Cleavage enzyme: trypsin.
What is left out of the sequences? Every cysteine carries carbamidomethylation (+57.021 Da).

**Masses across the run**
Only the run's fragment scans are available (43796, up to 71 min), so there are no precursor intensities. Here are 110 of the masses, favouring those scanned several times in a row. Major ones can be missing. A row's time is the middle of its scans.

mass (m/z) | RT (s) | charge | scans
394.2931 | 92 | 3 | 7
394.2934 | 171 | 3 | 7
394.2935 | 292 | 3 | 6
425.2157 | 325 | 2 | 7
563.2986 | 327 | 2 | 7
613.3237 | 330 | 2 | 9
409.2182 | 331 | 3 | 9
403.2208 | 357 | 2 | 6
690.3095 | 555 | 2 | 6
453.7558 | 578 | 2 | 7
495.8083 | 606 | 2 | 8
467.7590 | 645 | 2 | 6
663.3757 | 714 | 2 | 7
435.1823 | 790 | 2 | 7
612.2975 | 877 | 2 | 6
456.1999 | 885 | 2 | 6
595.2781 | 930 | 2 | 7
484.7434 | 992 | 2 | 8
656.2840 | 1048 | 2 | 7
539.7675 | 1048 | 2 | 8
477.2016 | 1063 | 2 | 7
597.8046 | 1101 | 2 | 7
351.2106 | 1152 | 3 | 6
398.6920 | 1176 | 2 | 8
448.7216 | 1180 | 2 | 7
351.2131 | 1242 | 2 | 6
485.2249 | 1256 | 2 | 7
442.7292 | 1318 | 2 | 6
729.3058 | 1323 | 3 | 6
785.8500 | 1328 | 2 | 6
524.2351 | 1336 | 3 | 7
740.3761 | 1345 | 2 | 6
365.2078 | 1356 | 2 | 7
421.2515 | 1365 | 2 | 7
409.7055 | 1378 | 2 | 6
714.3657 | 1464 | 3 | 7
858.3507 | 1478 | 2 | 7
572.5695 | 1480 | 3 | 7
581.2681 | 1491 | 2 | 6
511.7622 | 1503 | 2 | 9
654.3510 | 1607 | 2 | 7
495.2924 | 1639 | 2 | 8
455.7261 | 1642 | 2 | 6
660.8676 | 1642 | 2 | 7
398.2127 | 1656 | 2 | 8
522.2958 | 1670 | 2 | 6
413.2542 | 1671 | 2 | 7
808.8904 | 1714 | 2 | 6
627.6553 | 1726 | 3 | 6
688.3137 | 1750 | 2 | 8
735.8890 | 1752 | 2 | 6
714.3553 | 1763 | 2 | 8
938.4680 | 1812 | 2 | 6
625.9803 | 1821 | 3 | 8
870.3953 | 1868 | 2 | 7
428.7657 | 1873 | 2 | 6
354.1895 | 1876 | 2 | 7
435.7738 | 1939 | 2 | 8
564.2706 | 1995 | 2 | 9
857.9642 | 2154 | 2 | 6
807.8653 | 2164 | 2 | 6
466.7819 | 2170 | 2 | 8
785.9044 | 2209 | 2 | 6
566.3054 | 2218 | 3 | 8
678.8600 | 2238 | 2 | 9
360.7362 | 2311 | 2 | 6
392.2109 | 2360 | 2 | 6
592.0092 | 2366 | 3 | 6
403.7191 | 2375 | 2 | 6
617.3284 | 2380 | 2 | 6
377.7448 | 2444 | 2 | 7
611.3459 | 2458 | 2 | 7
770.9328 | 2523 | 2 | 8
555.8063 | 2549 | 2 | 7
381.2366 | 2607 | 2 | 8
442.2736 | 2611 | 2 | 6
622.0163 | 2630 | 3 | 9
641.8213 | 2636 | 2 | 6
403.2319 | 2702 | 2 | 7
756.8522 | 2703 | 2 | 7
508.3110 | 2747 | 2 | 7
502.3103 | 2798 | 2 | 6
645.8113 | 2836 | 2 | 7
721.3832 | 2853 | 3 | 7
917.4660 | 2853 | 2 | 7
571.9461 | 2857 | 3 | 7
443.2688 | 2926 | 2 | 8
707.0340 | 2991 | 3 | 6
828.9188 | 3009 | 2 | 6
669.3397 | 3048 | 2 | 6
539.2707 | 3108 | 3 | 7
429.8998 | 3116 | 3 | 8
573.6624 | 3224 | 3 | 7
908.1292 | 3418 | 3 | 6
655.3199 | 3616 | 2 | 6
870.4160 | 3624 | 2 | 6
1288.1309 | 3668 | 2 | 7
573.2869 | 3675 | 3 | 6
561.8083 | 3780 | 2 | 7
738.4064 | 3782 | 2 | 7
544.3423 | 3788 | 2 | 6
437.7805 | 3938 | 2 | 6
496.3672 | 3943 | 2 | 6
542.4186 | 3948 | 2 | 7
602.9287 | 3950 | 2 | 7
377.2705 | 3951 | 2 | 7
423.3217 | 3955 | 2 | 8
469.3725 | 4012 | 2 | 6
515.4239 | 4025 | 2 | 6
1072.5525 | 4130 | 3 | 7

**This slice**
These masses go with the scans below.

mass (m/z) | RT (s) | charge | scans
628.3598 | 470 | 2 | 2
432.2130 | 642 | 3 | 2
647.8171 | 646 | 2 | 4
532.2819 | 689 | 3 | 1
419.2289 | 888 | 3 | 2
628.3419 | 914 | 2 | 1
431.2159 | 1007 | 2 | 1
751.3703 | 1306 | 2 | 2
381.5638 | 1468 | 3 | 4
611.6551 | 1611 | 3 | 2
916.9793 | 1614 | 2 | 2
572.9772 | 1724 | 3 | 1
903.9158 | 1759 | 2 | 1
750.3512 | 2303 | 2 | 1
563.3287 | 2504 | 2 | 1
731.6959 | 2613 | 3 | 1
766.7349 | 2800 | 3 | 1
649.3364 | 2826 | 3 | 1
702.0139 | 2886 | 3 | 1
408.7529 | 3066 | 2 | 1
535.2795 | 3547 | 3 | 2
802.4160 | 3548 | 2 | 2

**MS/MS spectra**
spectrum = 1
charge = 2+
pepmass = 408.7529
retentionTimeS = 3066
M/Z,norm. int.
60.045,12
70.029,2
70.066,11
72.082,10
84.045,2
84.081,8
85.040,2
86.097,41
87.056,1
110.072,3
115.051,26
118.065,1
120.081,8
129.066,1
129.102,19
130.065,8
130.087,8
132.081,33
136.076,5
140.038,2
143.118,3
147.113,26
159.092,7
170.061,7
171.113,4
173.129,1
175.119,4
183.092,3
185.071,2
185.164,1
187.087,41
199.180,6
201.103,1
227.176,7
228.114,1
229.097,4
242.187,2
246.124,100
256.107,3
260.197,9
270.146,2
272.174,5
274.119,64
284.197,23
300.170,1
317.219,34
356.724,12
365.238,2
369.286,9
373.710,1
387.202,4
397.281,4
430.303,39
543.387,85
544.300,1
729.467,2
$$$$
Candidate: SWILGLK
Estimated probability: 99%
Explained peaks: 246.12 -> a2, 543.39 -> y5, 274.12 -> b2, 86.10 -> imm(L/I), 430.30 -> y4, 317.22 -> y3, 147.11 -> y1, 284.20 -> internal ILG, 129.10 -> y1-H2O, 356.72 -> y6-NH3(2+), 60.05 -> a1, 260.20 -> y2, 84.08 -> imm(K-NH3), 130.09 -> y1-NH3, 227.18 -> internal IL, 159.09 -> imm(W), 199.18 -> internal IL-CO, 272.17 -> internal WI-CO, 397.28 -> internal ILGL, 387.20 -> b3, 171.11 -> internal LG, 143.12 -> internal LG-CO, 256.11 -> b2-H2O, 242.19 -> y2-H2O, 729.47 -> y6, 365.24 -> y6(2+), 300.17 -> internal WI

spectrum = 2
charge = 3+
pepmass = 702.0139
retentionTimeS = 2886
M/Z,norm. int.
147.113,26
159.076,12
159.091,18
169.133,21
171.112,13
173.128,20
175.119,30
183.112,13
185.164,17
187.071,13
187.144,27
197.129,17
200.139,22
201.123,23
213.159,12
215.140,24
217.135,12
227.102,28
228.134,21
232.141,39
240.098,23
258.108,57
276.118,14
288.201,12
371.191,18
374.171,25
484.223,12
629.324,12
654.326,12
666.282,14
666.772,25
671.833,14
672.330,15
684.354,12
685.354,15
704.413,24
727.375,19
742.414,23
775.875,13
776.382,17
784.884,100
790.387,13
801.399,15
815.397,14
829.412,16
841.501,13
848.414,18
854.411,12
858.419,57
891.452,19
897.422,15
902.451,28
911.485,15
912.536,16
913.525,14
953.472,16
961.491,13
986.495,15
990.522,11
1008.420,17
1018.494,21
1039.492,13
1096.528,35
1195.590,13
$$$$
Candidate: no peptide assigned

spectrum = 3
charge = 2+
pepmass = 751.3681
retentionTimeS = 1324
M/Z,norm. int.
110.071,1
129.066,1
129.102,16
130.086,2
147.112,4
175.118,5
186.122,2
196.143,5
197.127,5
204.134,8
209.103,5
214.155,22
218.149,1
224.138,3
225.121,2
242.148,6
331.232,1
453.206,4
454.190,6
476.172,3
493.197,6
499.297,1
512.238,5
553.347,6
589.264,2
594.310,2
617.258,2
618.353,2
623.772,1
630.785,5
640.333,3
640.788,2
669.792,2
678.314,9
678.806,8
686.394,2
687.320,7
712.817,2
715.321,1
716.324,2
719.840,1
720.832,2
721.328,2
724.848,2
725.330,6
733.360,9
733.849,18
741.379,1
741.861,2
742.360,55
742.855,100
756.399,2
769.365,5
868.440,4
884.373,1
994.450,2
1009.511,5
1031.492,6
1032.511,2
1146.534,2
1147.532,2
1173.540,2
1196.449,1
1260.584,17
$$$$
Candidate: QINDYVEKGTQGK + a sodium ion in place of a proton (+21.982 Da) (site open)
Estimated probability: 90%
Explained peaks: 742.86 -> precursor-NH3(2+), 742.36 -> precursor-H2O(2+), 214.16 -> a2, 1260.58 -> y11, 129.10 -> y1-H2O, 733.36 -> b6, 678.31 -> b12(2+), 204.13 -> y2, 687.32 -> y12(2+), 1031.49 -> y9, 454.19 -> b4-NH3, 242.15 -> b2, 769.37 -> y7, 630.79 -> y11(2+), 147.11 -> y1, 453.21 -> b4-H2O, 868.44 -> y8, 224.14 -> b2-H2O, 186.12 -> y2-H2O, 1147.53 -> y10 isotope, 716.32 -> b6-NH3, 618.35 -> y6, 669.79 -> b12-NH3(2+), 130.09 -> y1-NH3, 617.26 -> b5-NH3, 994.45 -> b8-H2O, 1146.53 -> y10, 640.79 -> b11-H2O(2+), 225.12 -> b2-NH3, 884.37 -> b7

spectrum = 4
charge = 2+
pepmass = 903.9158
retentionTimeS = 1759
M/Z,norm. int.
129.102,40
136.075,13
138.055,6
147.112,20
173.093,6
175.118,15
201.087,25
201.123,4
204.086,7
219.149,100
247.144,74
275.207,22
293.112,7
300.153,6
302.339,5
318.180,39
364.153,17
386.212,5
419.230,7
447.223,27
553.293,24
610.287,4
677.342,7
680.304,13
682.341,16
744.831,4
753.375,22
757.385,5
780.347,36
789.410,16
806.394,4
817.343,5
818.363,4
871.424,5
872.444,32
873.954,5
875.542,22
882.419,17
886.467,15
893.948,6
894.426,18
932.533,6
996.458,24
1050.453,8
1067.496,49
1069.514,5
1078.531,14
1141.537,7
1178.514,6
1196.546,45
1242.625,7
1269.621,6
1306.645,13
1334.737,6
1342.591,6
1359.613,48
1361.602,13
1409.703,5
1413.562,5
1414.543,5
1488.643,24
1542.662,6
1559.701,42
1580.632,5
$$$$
Candidate: FVAEYEANEAEYDKK with an M+1 precursor
Estimated probability: 99%
Explained peaks: 219.15 -> a2, 247.14 -> b2, 1067.50 -> y9, 1359.61 -> y11, 1196.55 -> y10, 1559.70 -> y13, 129.10 -> y1-H2O, 318.18 -> b3, 780.35 -> y13(2+), 447.22 -> b4, 201.09 -> internal AE, 553.29 -> y4, 996.46 -> y8, 1488.64 -> y12, 753.38 -> y6, 275.21 -> y2, 147.11 -> y1, 364.15 -> internal AEY, 882.42 -> y7, 682.34 -> y5, 680.30 -> y11(2+), 136.08 -> imm(Y), 293.11 -> internal EY, 419.23 -> a4, 300.15 -> internal VAE, 1342.59 -> y11-NH3, 1178.51 -> y10-H2O, 173.09 -> internal AE-CO, 1542.66 -> y13-NH3, 610.29 -> b5, 744.83 -> y12(2+)

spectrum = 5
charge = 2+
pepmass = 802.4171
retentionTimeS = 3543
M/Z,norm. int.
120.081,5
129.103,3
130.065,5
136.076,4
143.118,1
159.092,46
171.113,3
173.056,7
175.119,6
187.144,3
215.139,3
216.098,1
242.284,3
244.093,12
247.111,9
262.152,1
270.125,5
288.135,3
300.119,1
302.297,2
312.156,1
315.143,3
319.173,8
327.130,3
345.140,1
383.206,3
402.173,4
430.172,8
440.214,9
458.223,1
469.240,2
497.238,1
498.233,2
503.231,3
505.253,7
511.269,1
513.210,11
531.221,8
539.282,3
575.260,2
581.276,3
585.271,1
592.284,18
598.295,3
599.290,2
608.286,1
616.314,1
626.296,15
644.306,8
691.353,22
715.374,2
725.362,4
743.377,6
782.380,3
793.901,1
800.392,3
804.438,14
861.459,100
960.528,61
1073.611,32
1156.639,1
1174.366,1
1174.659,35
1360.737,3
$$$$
Candidate: DGAWTLVGIVSWGSR
Estimated probability: 99%
Explained peaks: 861.46 -> y8, 960.53 -> y9, 159.09 -> imm(W), 1174.66 -> y11, 1073.61 -> y10, 691.35 -> y6, 592.28 -> y5, 626.30 -> b6-H2O, 804.44 -> y7, 244.09 -> b3, 513.21 -> b5-H2O, 319.17 -> y3, 531.22 -> b5, 644.31 -> b6, 430.17 -> b4, 173.06 -> b2, 505.25 -> y4, 175.12 -> y1, 743.38 -> b7, 270.13 -> internal WT-H2O, 725.36 -> b7-H2O, 215.14 -> internal TL, 171.11 -> internal GI, 1360.74 -> y12, 782.38 -> b8-H2O, 288.14 -> internal WT, 800.39 -> b8, 187.14 -> internal TL-CO, 315.14 -> internal GAW, 575.26 -> y5-NH3, 715.37 -> a7, 262.15 -> y2, 143.12 -> internal GI-CO, 1156.64 -> y11-H2O, 216.10 -> a3, 793.90 -> precursor-NH3(2+), 616.31 -> a6

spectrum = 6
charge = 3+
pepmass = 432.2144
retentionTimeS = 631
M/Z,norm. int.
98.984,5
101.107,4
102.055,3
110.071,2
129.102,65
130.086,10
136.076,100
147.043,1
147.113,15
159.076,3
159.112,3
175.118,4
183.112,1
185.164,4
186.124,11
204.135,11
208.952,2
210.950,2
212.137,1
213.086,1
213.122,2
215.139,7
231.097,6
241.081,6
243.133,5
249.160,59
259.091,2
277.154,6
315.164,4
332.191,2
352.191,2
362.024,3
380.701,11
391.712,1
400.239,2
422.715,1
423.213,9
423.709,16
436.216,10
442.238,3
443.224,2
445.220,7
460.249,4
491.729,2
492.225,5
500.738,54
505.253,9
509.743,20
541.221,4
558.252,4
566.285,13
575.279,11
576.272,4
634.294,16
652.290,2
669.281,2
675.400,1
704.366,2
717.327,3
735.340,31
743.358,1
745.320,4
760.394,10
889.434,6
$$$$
Candidate: YIEEGKDQQGK
Estimated probability: 99%
Explained peaks: 136.08 -> imm(Y), 129.10 -> y1-H2O, 249.16 -> a2, 500.74 -> y9-H2O(2+), 509.74 -> y9(2+), 147.11 -> y1, 566.29 -> y10(2+), 380.70 -> y7(2+), 186.12 -> y2-H2O, 575.28 -> y5, 204.14 -> y2, 760.39 -> y7, 436.22 -> y8-H2O(2+), 130.09 -> y1-NH3, 445.22 -> y8(2+), 215.14 -> internal IE-CO, 241.08 -> internal EE-H2O, 277.15 -> b2, 231.10 -> internal EE-CO, 889.43 -> y8, 243.13 -> internal IE, 460.25 -> y4, 558.25 -> y5-NH3, 315.16 -> y3-NH3, 101.11 -> imm(K), 102.06 -> imm(E), 442.24 -> y4-H2O, 332.19 -> y3, 443.22 -> y4-NH3, 259.09 -> internal EE, 352.19 -> y6(2+), 743.36 -> y7-NH3

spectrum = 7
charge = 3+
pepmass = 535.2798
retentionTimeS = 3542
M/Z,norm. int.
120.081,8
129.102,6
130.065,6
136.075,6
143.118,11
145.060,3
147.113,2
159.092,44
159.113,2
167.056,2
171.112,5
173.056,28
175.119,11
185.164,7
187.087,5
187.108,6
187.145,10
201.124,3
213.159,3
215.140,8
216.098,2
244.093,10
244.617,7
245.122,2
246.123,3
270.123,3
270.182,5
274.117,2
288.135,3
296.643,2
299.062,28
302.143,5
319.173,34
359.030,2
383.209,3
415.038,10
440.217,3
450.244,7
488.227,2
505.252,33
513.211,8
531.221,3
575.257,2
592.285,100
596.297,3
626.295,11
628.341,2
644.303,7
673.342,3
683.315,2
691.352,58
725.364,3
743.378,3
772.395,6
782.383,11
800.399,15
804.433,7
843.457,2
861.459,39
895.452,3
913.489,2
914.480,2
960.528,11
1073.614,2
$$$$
The same neutral mass as scan 5, at another charge and at about the same time. Shared peaks include scan 5's y3, y4, y5, y6, y7, y8, y9 and y10.
Candidate: DGAWTLVGIVSWGSR
Estimated probability: 99%
Explained peaks: 592.29 -> y5, 691.35 -> y6, 159.09 -> imm(W), 861.46 -> y8, 319.17 -> y3, 505.25 -> y4, 173.06 -> b2, 800.40 -> b8, 143.12 -> internal GI-CO, 782.38 -> b8-H2O, 960.53 -> y9, 626.30 -> b6-H2O, 175.12 -> y1, 244.09 -> b3, 187.15 -> internal TL-CO, 513.21 -> b5-H2O, 215.14 -> internal TL, 185.16 -> internal LV-CO, 244.62 -> y4-NH3(2+), 804.43 -> y7, 644.30 -> b6, 772.40 -> a8, 187.11 -> internal VS, 171.11 -> internal GI, 270.18 -> internal LVG, 302.14 -> y3-NH3, 246.12 -> internal SW-CO, 288.14 -> y5-NH3(2+), 531.22 -> b5, 145.06 -> a2, 673.34 -> y6-H2O, 743.38 -> b7, 213.16 -> internal LV, 725.36 -> b7-H2O, 274.12 -> internal SW, 296.64 -> y5(2+), 1073.61 -> y10, 159.11 -> internal VS-CO, 575.26 -> y5-NH3, 216.10 -> a3, 488.23 -> y4-NH3, 245.12 -> y2-NH3

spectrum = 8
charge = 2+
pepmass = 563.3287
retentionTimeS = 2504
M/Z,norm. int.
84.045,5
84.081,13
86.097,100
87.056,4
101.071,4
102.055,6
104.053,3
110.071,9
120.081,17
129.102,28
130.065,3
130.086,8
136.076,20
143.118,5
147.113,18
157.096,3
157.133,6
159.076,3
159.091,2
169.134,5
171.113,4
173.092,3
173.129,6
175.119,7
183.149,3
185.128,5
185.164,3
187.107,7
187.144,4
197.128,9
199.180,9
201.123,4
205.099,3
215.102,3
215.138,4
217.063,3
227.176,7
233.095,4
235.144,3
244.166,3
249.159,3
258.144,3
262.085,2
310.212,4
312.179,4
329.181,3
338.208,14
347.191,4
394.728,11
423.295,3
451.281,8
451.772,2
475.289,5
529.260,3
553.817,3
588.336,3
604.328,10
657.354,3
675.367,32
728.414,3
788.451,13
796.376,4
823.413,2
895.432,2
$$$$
Candidate: [Gln->pyro-Glu]-QLLLAEKAEK
Estimated probability: 99%
Explained peaks: 86.10 -> imm(L/I), 675.37 -> y6, 129.10 -> y1-H2O, 147.11 -> y1, 338.21 -> b3, 788.45 -> y7, 84.08 -> imm(K-NH3), 394.73 -> y7(2+), 604.33 -> y5, 199.18 -> internal LL-CO, 197.13 -> a2, 130.09 -> y1-NH3, 227.18 -> internal LL, 102.06 -> imm(E), 157.13 -> internal LA-CO, 475.29 -> y4, 185.13 -> internal LA, 84.05 -> a1, 347.19 -> y3, 101.07 -> imm(Q), 310.21 -> a3, 329.18 -> y3-H2O, 258.14 -> y2-H2O, 657.35 -> y6-H2O

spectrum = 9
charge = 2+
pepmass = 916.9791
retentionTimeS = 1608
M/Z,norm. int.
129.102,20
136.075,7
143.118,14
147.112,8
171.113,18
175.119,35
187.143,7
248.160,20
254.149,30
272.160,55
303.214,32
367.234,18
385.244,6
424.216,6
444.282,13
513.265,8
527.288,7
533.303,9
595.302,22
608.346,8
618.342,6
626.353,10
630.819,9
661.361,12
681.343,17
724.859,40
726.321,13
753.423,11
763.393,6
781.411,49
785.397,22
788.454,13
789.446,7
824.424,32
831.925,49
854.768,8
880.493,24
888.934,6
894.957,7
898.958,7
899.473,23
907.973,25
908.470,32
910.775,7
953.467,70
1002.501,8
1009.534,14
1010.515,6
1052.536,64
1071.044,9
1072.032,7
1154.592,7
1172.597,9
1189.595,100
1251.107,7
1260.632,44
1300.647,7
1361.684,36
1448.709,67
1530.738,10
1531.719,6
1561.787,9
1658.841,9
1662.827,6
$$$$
Candidate: GITISTAHVEYQTEKR
Estimated probability: 99%
Explained peaks: 1189.60 -> y9, 953.47 -> y7, 1448.71 -> y12, 1052.54 -> y8, 272.16 -> b3, 831.93 -> y14(2+), 1260.63 -> y10, 724.86 -> y12(2+), 1361.68 -> y11, 175.12 -> y1, 303.21 -> y2, 908.47 -> precursor-NH3(2+), 824.42 -> y6, 254.15 -> b3-H2O, 907.97 -> precursor-H2O(2+), 880.49 -> b9, 595.30 -> y9(2+), 367.23 -> b4-H2O, 171.11 -> b2, 681.34 -> y11(2+), 1009.53 -> b10, 143.12 -> a2, 661.36 -> y5, 1530.74 -> b14, 626.35 -> b7-H2O, 1561.79 -> y13, 1172.60 -> b11, 533.30 -> y4, 630.82 -> y10(2+), 1658.84 -> b15, 136.08 -> imm(Y), 1300.65 -> b12, 1154.59 -> b11-H2O, 1662.83 -> y14, 385.24 -> b4

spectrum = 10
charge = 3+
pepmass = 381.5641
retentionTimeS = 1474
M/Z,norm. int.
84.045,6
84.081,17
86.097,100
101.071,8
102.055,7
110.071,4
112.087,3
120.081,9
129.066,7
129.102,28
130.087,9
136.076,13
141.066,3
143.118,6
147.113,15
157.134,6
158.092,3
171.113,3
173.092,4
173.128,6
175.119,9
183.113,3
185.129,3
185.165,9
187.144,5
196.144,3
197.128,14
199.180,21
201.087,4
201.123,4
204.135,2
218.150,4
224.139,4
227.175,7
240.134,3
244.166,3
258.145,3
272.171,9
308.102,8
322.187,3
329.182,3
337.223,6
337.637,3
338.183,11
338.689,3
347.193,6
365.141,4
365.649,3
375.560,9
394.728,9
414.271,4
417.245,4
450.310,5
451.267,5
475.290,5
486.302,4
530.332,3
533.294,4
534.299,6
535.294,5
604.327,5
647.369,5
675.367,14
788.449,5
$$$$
Relative to scan 8, this peptide measures about 17.03 Da heavier. Shared peaks include scan 8's y1, y3, y4, y5, y6, y7 and y7(2+).
Candidate: QLLLAEKAEK
Estimated probability: 99%
Explained peaks: 86.10 -> imm(L/I), 129.10 -> y1-H2O, 199.18 -> internal LL-CO, 84.08 -> imm(K-NH3), 147.11 -> y1, 675.37 -> y6, 338.18 -> y6(2+), 394.73 -> y7(2+), 375.56 -> precursor-H2O(3+), 130.09 -> y1-NH3, 101.07 -> a1, 102.06 -> imm(E), 227.18 -> internal LL, 347.19 -> y3, 337.22 -> b3-H2O, 84.05 -> imm(E-H2O), 157.13 -> internal LA-CO, 604.33 -> y5, 475.29 -> y4, 788.45 -> y7, 450.31 -> b4-H2O, 451.27 -> y8(2+), 173.09 -> internal AE-CO, 224.14 -> b2-H2O, 201.09 -> internal AE, 185.13 -> internal LA, 258.15 -> y2-H2O, 329.18 -> y3-H2O

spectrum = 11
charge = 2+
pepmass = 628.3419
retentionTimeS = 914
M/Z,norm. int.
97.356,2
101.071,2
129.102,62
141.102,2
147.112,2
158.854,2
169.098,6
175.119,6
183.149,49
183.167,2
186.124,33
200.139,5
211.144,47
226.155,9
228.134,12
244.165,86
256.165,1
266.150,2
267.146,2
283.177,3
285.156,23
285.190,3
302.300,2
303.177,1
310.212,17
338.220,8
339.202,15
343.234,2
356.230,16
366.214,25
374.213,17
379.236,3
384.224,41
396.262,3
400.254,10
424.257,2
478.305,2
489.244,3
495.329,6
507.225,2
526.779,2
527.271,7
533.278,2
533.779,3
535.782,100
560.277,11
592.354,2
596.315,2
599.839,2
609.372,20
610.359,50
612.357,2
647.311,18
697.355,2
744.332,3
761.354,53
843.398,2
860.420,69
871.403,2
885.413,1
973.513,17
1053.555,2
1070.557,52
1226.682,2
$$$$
Candidate: GKPIVNSADAAGR
Estimated probability: 99%
Explained peaks: 535.78 -> y11(2+), 860.42 -> y9, 761.35 -> y8, 1070.56 -> y11, 183.15 -> internal PI-CO, 211.14 -> internal PI, 384.22 -> b8(2+), 186.12 -> b2, 609.37 -> b6, 647.31 -> y7, 374.21 -> y4, 973.51 -> y10, 310.21 -> internal PIV, 560.28 -> y6, 226.16 -> internal KP, 527.27 -> y11-NH3(2+), 169.10 -> b2-NH3, 175.12 -> y1, 495.33 -> b5, 379.24 -> b4-NH3, 744.33 -> y8-NH3, 489.24 -> y5, 283.18 -> b3, 396.26 -> b4, 424.26 -> internal PIVN, 843.40 -> y9-NH3, 266.15 -> b3-NH3, 478.31 -> b5-NH3, 599.84 -> y12(2+), 526.78 -> y11-H2O(2+), 303.18 -> y3

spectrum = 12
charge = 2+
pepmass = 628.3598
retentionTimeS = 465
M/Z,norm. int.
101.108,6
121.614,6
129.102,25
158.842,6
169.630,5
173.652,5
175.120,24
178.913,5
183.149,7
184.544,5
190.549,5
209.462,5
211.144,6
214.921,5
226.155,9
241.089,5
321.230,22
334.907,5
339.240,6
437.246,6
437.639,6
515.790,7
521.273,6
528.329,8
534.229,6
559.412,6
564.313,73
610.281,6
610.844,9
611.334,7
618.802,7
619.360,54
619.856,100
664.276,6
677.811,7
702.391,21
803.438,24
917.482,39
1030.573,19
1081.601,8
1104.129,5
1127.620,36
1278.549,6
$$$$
Candidate: KPINTSSPQKR
Estimated probability: 99%
Explained peaks: 564.31 -> y10(2+), 619.36 -> precursor-H2O(2+), 917.48 -> y8, 1127.62 -> y10, 803.44 -> y7, 175.12 -> y1, 321.23 -> b3-H2O, 702.39 -> y6, 1030.57 -> y9, 226.16 -> b2, 528.33 -> y4, 1081.60 -> b10, 515.79 -> y9(2+), 183.15 -> internal PI-CO, 101.11 -> a1, 211.14 -> internal PI, 339.24 -> b3

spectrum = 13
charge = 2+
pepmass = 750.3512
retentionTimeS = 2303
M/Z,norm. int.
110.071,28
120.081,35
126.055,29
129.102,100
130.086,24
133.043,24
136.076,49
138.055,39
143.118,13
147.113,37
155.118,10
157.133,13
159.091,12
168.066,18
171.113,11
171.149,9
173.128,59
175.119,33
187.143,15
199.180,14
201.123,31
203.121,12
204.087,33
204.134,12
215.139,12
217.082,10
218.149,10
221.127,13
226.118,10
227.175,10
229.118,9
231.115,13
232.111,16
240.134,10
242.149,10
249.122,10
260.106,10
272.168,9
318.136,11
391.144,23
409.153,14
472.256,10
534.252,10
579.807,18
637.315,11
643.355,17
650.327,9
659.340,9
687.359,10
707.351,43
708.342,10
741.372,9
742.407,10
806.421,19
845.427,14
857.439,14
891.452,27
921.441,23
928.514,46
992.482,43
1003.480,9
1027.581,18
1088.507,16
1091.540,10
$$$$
Candidate: FTCVADVGTIM[Oxidation]NR
Estimated probability: 99%
Explained peaks: 707.35 -> y6, 992.48 -> y9, 120.08 -> imm(F), 175.12 -> y1, 133.04 -> imm(C(cam)), 921.44 -> y8, 391.14 -> b3-H2O, 806.42 -> y7, 409.15 -> b3, 231.12 -> b2-H2O, 221.13 -> a2, 249.12 -> b2, 1091.54 -> y10, 650.33 -> y5

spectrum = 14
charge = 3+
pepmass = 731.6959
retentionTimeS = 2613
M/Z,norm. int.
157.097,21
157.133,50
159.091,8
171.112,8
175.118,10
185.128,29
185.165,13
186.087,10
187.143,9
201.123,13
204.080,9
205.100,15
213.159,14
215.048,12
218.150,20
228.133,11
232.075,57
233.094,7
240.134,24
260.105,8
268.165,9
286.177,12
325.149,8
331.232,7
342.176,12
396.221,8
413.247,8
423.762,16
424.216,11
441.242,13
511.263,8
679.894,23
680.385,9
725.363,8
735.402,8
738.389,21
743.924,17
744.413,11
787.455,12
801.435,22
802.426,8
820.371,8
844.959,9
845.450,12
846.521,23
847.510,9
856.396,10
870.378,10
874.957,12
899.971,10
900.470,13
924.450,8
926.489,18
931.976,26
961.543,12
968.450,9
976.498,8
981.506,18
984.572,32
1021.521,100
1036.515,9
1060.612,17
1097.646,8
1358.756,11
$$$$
Candidate: ACVNM[Oxidation]DQGGAIVDLRPYVAK
Estimated probability: 99%
Explained peaks: 232.08 -> b2, 931.98 -> y17(2+), 679.89 -> y13(2+), 846.52 -> y7, 801.44 -> y15(2+), 218.15 -> y2, 981.51 -> y18(2+), 743.92 -> y14(2+), 1060.61 -> y9, 423.76 -> y7(2+), 201.12 -> y2-NH3, 900.47 -> y17-CH4SO(2+) isotope, 961.54 -> y8, 874.96 -> y16(2+), 186.09 -> internal GGA, 899.97 -> y17-CH4SO(2+), 204.08 -> a2, 735.40 -> y14-NH3(2+)

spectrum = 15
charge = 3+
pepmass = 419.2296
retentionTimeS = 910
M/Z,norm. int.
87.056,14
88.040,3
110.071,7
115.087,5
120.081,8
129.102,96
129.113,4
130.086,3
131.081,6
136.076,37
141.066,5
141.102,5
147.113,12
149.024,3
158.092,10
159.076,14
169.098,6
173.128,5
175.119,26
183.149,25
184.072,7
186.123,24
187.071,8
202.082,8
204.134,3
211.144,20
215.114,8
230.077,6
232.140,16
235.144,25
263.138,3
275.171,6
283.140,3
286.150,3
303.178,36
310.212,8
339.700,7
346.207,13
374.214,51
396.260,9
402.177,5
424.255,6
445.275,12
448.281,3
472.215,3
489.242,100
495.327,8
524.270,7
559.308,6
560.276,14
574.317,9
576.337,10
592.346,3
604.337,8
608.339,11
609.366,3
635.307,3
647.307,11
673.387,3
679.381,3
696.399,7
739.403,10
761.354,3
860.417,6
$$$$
Same neutral mass as scan 11, at another charge and at about the same time. Recurring here: scan 11's y1, y3, y4, y5, y6, y7, y8 and y9.
Candidate: GKPIVNSADAAGR
Estimated probability: 98%
Explained peaks: 489.24 -> y5, 374.21 -> y4, 303.18 -> y3, 175.12 -> y1, 183.15 -> internal PI-CO, 186.12 -> b2, 211.14 -> internal PI, 232.14 -> y2, 87.06 -> imm(N), 560.28 -> y6, 159.08 -> internal SA, 647.31 -> y7, 158.09 -> y1-NH3, 396.26 -> b4, 187.07 -> internal AD, 215.11 -> y2-NH3, 495.33 -> b5, 202.08 -> internal NS, 310.21 -> internal PIV, 339.70 -> b7-H2O(2+), 696.40 -> b7, 184.07 -> internal NS-H2O, 860.42 -> y9, 131.08 -> internal SA-CO, 424.26 -> internal PIVN, 169.10 -> b2-NH3, 141.07 -> internal SA-H2O, 129.11 -> imm(R), 286.15 -> y3-NH3, 679.38 -> b7-NH3, 609.37 -> b6, 761.35 -> y8, 88.04 -> imm(D), 472.22 -> y5-NH3, 592.35 -> b6-NH3

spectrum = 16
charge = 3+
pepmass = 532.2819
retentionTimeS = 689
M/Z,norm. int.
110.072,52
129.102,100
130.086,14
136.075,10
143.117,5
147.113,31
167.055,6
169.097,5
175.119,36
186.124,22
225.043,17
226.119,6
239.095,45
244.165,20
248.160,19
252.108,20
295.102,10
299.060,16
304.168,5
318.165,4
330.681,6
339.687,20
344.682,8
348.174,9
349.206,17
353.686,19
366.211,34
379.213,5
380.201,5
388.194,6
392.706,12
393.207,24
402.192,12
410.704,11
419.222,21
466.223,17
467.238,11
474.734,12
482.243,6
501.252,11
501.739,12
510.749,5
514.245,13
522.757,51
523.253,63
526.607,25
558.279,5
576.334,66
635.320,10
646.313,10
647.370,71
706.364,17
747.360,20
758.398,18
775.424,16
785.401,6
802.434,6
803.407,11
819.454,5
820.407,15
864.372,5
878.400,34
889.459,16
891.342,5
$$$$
Candidate: HNKPSAANQAGGITTK
Estimated probability: 99%
Explained peaks: 129.10 -> y1-H2O, 647.37 -> y7, 576.33 -> y6, 110.07 -> imm(H), 147.11 -> y1, 526.61 -> precursor-NH3(3+), 252.11 -> b2, 248.16 -> y2, 353.69 -> b7(2+), 758.40 -> y8-NH3, 466.22 -> b9-NH3(2+), 706.36 -> b7, 349.21 -> y3, 775.42 -> y8, 889.46 -> y9, 820.41 -> b8, 130.09 -> y1-NH3, 402.19 -> b8-NH3(2+), 474.73 -> b9(2+), 501.74 -> b10-NH3(2+), 410.70 -> b8(2+), 501.25 -> b10-H2O(2+), 635.32 -> b6, 344.68 -> b7-H2O(2+), 558.28 -> b12-H2O(2+), 380.20 -> b3, 379.21 -> y8-H2O(2+), 318.17 -> b6(2+)

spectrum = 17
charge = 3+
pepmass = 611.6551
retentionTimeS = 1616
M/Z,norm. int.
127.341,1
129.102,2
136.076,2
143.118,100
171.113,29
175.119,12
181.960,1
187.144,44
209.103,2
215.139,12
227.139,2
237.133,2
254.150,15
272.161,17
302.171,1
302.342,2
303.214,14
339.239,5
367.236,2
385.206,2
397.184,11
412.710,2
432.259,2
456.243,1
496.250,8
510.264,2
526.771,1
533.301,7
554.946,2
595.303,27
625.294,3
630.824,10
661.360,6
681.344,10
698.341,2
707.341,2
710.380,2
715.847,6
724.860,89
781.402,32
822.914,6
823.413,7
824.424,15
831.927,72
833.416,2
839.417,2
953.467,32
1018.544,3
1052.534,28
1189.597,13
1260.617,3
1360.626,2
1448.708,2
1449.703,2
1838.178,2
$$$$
Same neutral mass as scan 9, in a different charge state and at about the same time. Recurring here: scan 9's y8, y9, y9(2+), y10(2+), y11(2+), y12, y12(2+) and y14(2+).
Candidate: GITISTAHVEYQTEKR
Estimated probability: 99%
Explained peaks: 143.12 -> a2, 724.86 -> y12(2+), 831.93 -> y14(2+), 187.14 -> internal IT-CO, 953.47 -> y7, 781.40 -> y13(2+), 171.11 -> b2, 1052.53 -> y8, 595.30 -> y9(2+), 272.16 -> b3, 824.42 -> y6, 254.15 -> b3-H2O, 303.21 -> y2, 1189.60 -> y9, 175.12 -> y1, 215.14 -> internal IT, 397.18 -> internal STAH, 681.34 -> y11(2+), 630.82 -> y10(2+), 823.41 -> y14-NH3(2+), 533.30 -> y4, 822.91 -> y14-H2O(2+), 715.85 -> y12-H2O(2+), 661.36 -> y5, 1449.70 -> y12 isotope, 237.13 -> internal HV, 432.26 -> y3, 367.24 -> b4-H2O, 1448.71 -> y12, 136.08 -> imm(Y), 209.10 -> internal AH, 302.17 -> internal TIS, 526.77 -> y8(2+)

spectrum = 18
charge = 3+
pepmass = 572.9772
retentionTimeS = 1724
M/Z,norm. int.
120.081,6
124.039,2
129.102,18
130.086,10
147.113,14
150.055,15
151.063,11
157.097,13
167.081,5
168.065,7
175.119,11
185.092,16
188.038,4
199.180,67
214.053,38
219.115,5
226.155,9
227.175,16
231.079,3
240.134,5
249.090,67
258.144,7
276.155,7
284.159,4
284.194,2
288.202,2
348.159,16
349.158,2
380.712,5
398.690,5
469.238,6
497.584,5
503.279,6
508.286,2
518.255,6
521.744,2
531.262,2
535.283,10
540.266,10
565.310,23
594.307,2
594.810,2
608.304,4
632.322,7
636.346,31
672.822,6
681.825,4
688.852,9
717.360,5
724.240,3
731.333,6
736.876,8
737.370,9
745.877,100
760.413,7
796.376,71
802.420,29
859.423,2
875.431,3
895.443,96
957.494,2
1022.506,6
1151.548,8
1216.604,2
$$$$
Candidate: LLGGPKEFDKENIEK
Estimated probability: 99%
Explained peaks: 745.88 -> y13(2+), 199.18 -> a2, 802.42 -> y14(2+), 129.10 -> y1-H2O, 227.18 -> b2, 147.11 -> y1, 130.09 -> y1-NH3, 737.37 -> y13-NH3(2+), 688.85 -> y11(2+), 736.88 -> y13-H2O(2+), 1151.55 -> y9, 632.32 -> y5, 276.16 -> y2, 258.14 -> y2-H2O, 760.41 -> y6, 503.28 -> y4, 1022.51 -> y8, 120.08 -> imm(F), 497.58 -> y13(3+), 380.71 -> y6(2+), 717.36 -> y12(2+), 875.43 -> y7, 957.49 -> b9, 284.19 -> b3
Further peaks fit a co-eluting peptide: TM[Oxidation]VCAGGYIR/2 at m/z 572.27, with 175.12 -> y1, 249.09 -> b2, 288.20 -> y2, 348.16 -> b3, 508.29 -> y4, 636.35 -> y6, 796.38 -> y7, 895.44 -> y8

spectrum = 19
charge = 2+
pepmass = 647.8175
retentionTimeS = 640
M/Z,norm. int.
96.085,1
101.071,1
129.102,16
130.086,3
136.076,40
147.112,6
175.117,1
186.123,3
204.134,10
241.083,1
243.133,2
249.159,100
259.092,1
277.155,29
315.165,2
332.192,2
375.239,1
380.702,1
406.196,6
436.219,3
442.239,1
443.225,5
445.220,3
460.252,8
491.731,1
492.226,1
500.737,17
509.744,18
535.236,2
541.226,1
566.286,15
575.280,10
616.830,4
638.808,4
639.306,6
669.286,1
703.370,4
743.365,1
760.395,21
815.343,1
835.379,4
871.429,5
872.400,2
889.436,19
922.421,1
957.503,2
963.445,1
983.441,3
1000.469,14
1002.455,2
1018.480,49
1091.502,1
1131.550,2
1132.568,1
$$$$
Same neutral mass as scan 6, at another charge and at about the same time. The peaks in common include scan 6's y4, y5, y7, y7(2+), y8, y8(2+), y9(2+) and y10(2+).
Candidate: YIEEGKDQQGK
Estimated probability: 99%
Explained peaks: 249.16 -> a2, 1018.48 -> y9, 136.08 -> imm(Y), 277.16 -> b2, 760.40 -> y7, 889.44 -> y8, 509.74 -> y9(2+), 500.74 -> y9-H2O(2+), 129.10 -> y1-H2O, 566.29 -> y10(2+), 1000.47 -> y9-H2O, 575.28 -> y5, 204.13 -> y2, 460.25 -> y4, 406.20 -> b3, 639.31 -> precursor-NH3(2+), 147.11 -> y1, 443.23 -> y4-NH3, 871.43 -> y8-H2O, 638.81 -> precursor-H2O(2+), 835.38 -> b7, 703.37 -> y6, 445.22 -> y8(2+), 130.09 -> y1-NH3, 186.12 -> y2-H2O, 436.22 -> y8-H2O(2+), 872.40 -> y8-NH3, 332.19 -> y3, 243.13 -> internal IE, 1131.55 -> y10, 315.17 -> y3-NH3, 535.24 -> b4, 259.09 -> internal EE, 963.45 -> b8, 380.70 -> y7(2+), 1091.50 -> b9, 442.24 -> y4-H2O, 241.08 -> internal EE-H2O, 101.07 -> imm(Q), 743.37 -> y7-NH3

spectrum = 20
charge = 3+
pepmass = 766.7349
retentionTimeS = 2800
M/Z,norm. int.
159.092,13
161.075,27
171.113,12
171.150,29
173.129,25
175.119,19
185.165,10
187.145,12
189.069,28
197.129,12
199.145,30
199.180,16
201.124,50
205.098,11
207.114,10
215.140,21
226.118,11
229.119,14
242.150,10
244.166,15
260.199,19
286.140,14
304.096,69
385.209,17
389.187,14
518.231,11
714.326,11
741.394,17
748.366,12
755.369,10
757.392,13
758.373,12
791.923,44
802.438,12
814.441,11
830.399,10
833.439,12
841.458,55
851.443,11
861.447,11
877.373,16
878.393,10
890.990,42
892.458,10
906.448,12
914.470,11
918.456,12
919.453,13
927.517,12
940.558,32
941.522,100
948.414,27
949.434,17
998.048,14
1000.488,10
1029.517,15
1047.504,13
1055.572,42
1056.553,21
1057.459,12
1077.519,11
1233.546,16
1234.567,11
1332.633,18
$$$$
Candidate: GMDITVVTSTKDDKEAYALLK
Estimated probability: 90%
Explained peaks: 941.52 -> y17(2+), 304.10 -> b3, 841.46 -> y15(2+), 791.92 -> y14(2+), 1055.57 -> y19(2+), 890.99 -> y16(2+), 189.07 -> b2, 161.08 -> a2, 260.20 -> y2, 741.39 -> y13(2+), 998.05 -> y18(2+), 187.15 -> y3(2+), 518.23 -> b5

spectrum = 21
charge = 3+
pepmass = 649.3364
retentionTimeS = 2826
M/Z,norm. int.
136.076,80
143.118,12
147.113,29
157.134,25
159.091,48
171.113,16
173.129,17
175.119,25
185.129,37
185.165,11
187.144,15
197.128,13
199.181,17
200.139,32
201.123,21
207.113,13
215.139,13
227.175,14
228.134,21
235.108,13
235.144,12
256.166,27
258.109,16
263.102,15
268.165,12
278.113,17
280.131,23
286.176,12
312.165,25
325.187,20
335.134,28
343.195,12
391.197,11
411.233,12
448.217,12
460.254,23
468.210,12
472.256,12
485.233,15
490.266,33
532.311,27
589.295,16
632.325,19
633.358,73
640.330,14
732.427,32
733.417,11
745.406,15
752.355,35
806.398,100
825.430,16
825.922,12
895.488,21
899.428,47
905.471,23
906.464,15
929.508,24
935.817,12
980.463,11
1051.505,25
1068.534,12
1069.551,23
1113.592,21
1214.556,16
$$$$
Candidate: KSPFFMNAGAYVTGSQLK
Estimated probability: 85%
Explained peaks: 136.08 -> imm(Y), 633.36 -> y6, 732.43 -> y7, 147.11 -> y1, 532.31 -> y5, 1051.51 -> b10, 460.25 -> b4, 895.49 -> y8, 1214.56 -> b11, 391.20 -> internal GAYV, 980.46 -> b9
Further peaks fit a co-eluting peptide: LATLFYEPSTR/2 at m/z 649.34, with 175.12 -> y1, 185.13 -> b2, 286.18 -> b3, 589.30 -> y5, 752.36 -> y6, 899.43 -> y7

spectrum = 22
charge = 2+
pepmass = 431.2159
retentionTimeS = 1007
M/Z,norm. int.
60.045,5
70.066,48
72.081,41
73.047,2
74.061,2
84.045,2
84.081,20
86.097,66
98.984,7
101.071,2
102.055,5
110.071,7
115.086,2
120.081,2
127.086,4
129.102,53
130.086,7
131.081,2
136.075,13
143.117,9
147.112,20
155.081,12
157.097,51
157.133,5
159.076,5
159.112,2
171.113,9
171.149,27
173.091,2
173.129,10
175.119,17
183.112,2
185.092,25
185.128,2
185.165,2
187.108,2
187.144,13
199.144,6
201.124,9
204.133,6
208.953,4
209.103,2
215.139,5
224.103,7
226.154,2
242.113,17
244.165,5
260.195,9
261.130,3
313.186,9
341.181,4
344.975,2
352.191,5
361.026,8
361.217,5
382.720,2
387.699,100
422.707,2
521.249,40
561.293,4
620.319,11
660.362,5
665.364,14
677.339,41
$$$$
Candidate: SPGVCSVR
Estimated probability: 99%
Explained peaks: 387.70 -> y7(2+), 157.10 -> a2, 70.07 -> imm(P), 72.08 -> imm(V), 677.34 -> y6, 521.25 -> y4, 185.09 -> b2, 242.11 -> b3, 175.12 -> y1, 155.08 -> internal PG, 620.32 -> y5, 313.19 -> a4, 224.10 -> b3-H2O, 361.22 -> y3, 60.05 -> a1, 341.18 -> b4, 127.09 -> internal PG-CO, 261.13 -> y4(2+), 159.11 -> internal SV-CO, 187.11 -> internal SV

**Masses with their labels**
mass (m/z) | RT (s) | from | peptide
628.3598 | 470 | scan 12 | KPINTSSPQKR
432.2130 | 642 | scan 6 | YIEEGKDQQGK
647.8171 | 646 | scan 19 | YIEEGKDQQGK
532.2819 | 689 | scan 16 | HNKPSAANQAGGITTK
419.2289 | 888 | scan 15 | GKPIVNSADAAGR
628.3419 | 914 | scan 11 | GKPIVNSADAAGR
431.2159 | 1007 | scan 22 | SPGVCSVR
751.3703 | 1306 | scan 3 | QINDYVEKGTQGK plus a sodium ion in place of a proton (+21.982 Da), site not determined
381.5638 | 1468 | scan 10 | QLLLAEKAEK
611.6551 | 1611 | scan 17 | GITISTAHVEYQTEKR
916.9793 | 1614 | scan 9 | GITISTAHVEYQTEKR
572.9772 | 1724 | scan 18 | LLGGPKEFDKENIEK
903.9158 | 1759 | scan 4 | FVAEYEANEAEYDKK with an M+1 precursor
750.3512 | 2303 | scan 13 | FTCVADVGTIM[Oxidation]NR
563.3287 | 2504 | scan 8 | [Gln->pyro-Glu]-QLLLAEKAEK
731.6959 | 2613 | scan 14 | ACVNM[Oxidation]DQGGAIVDLRPYVAK
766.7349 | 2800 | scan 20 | GMDITVVTSTKDDKEAYALLK
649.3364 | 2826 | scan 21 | KSPFFMNAGAYVTGSQLK
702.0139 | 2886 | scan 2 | unknown
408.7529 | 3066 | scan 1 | SWILGLK
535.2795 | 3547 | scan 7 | DGAWTLVGIVSWGSR
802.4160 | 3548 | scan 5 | DGAWTLVGIVSWGSR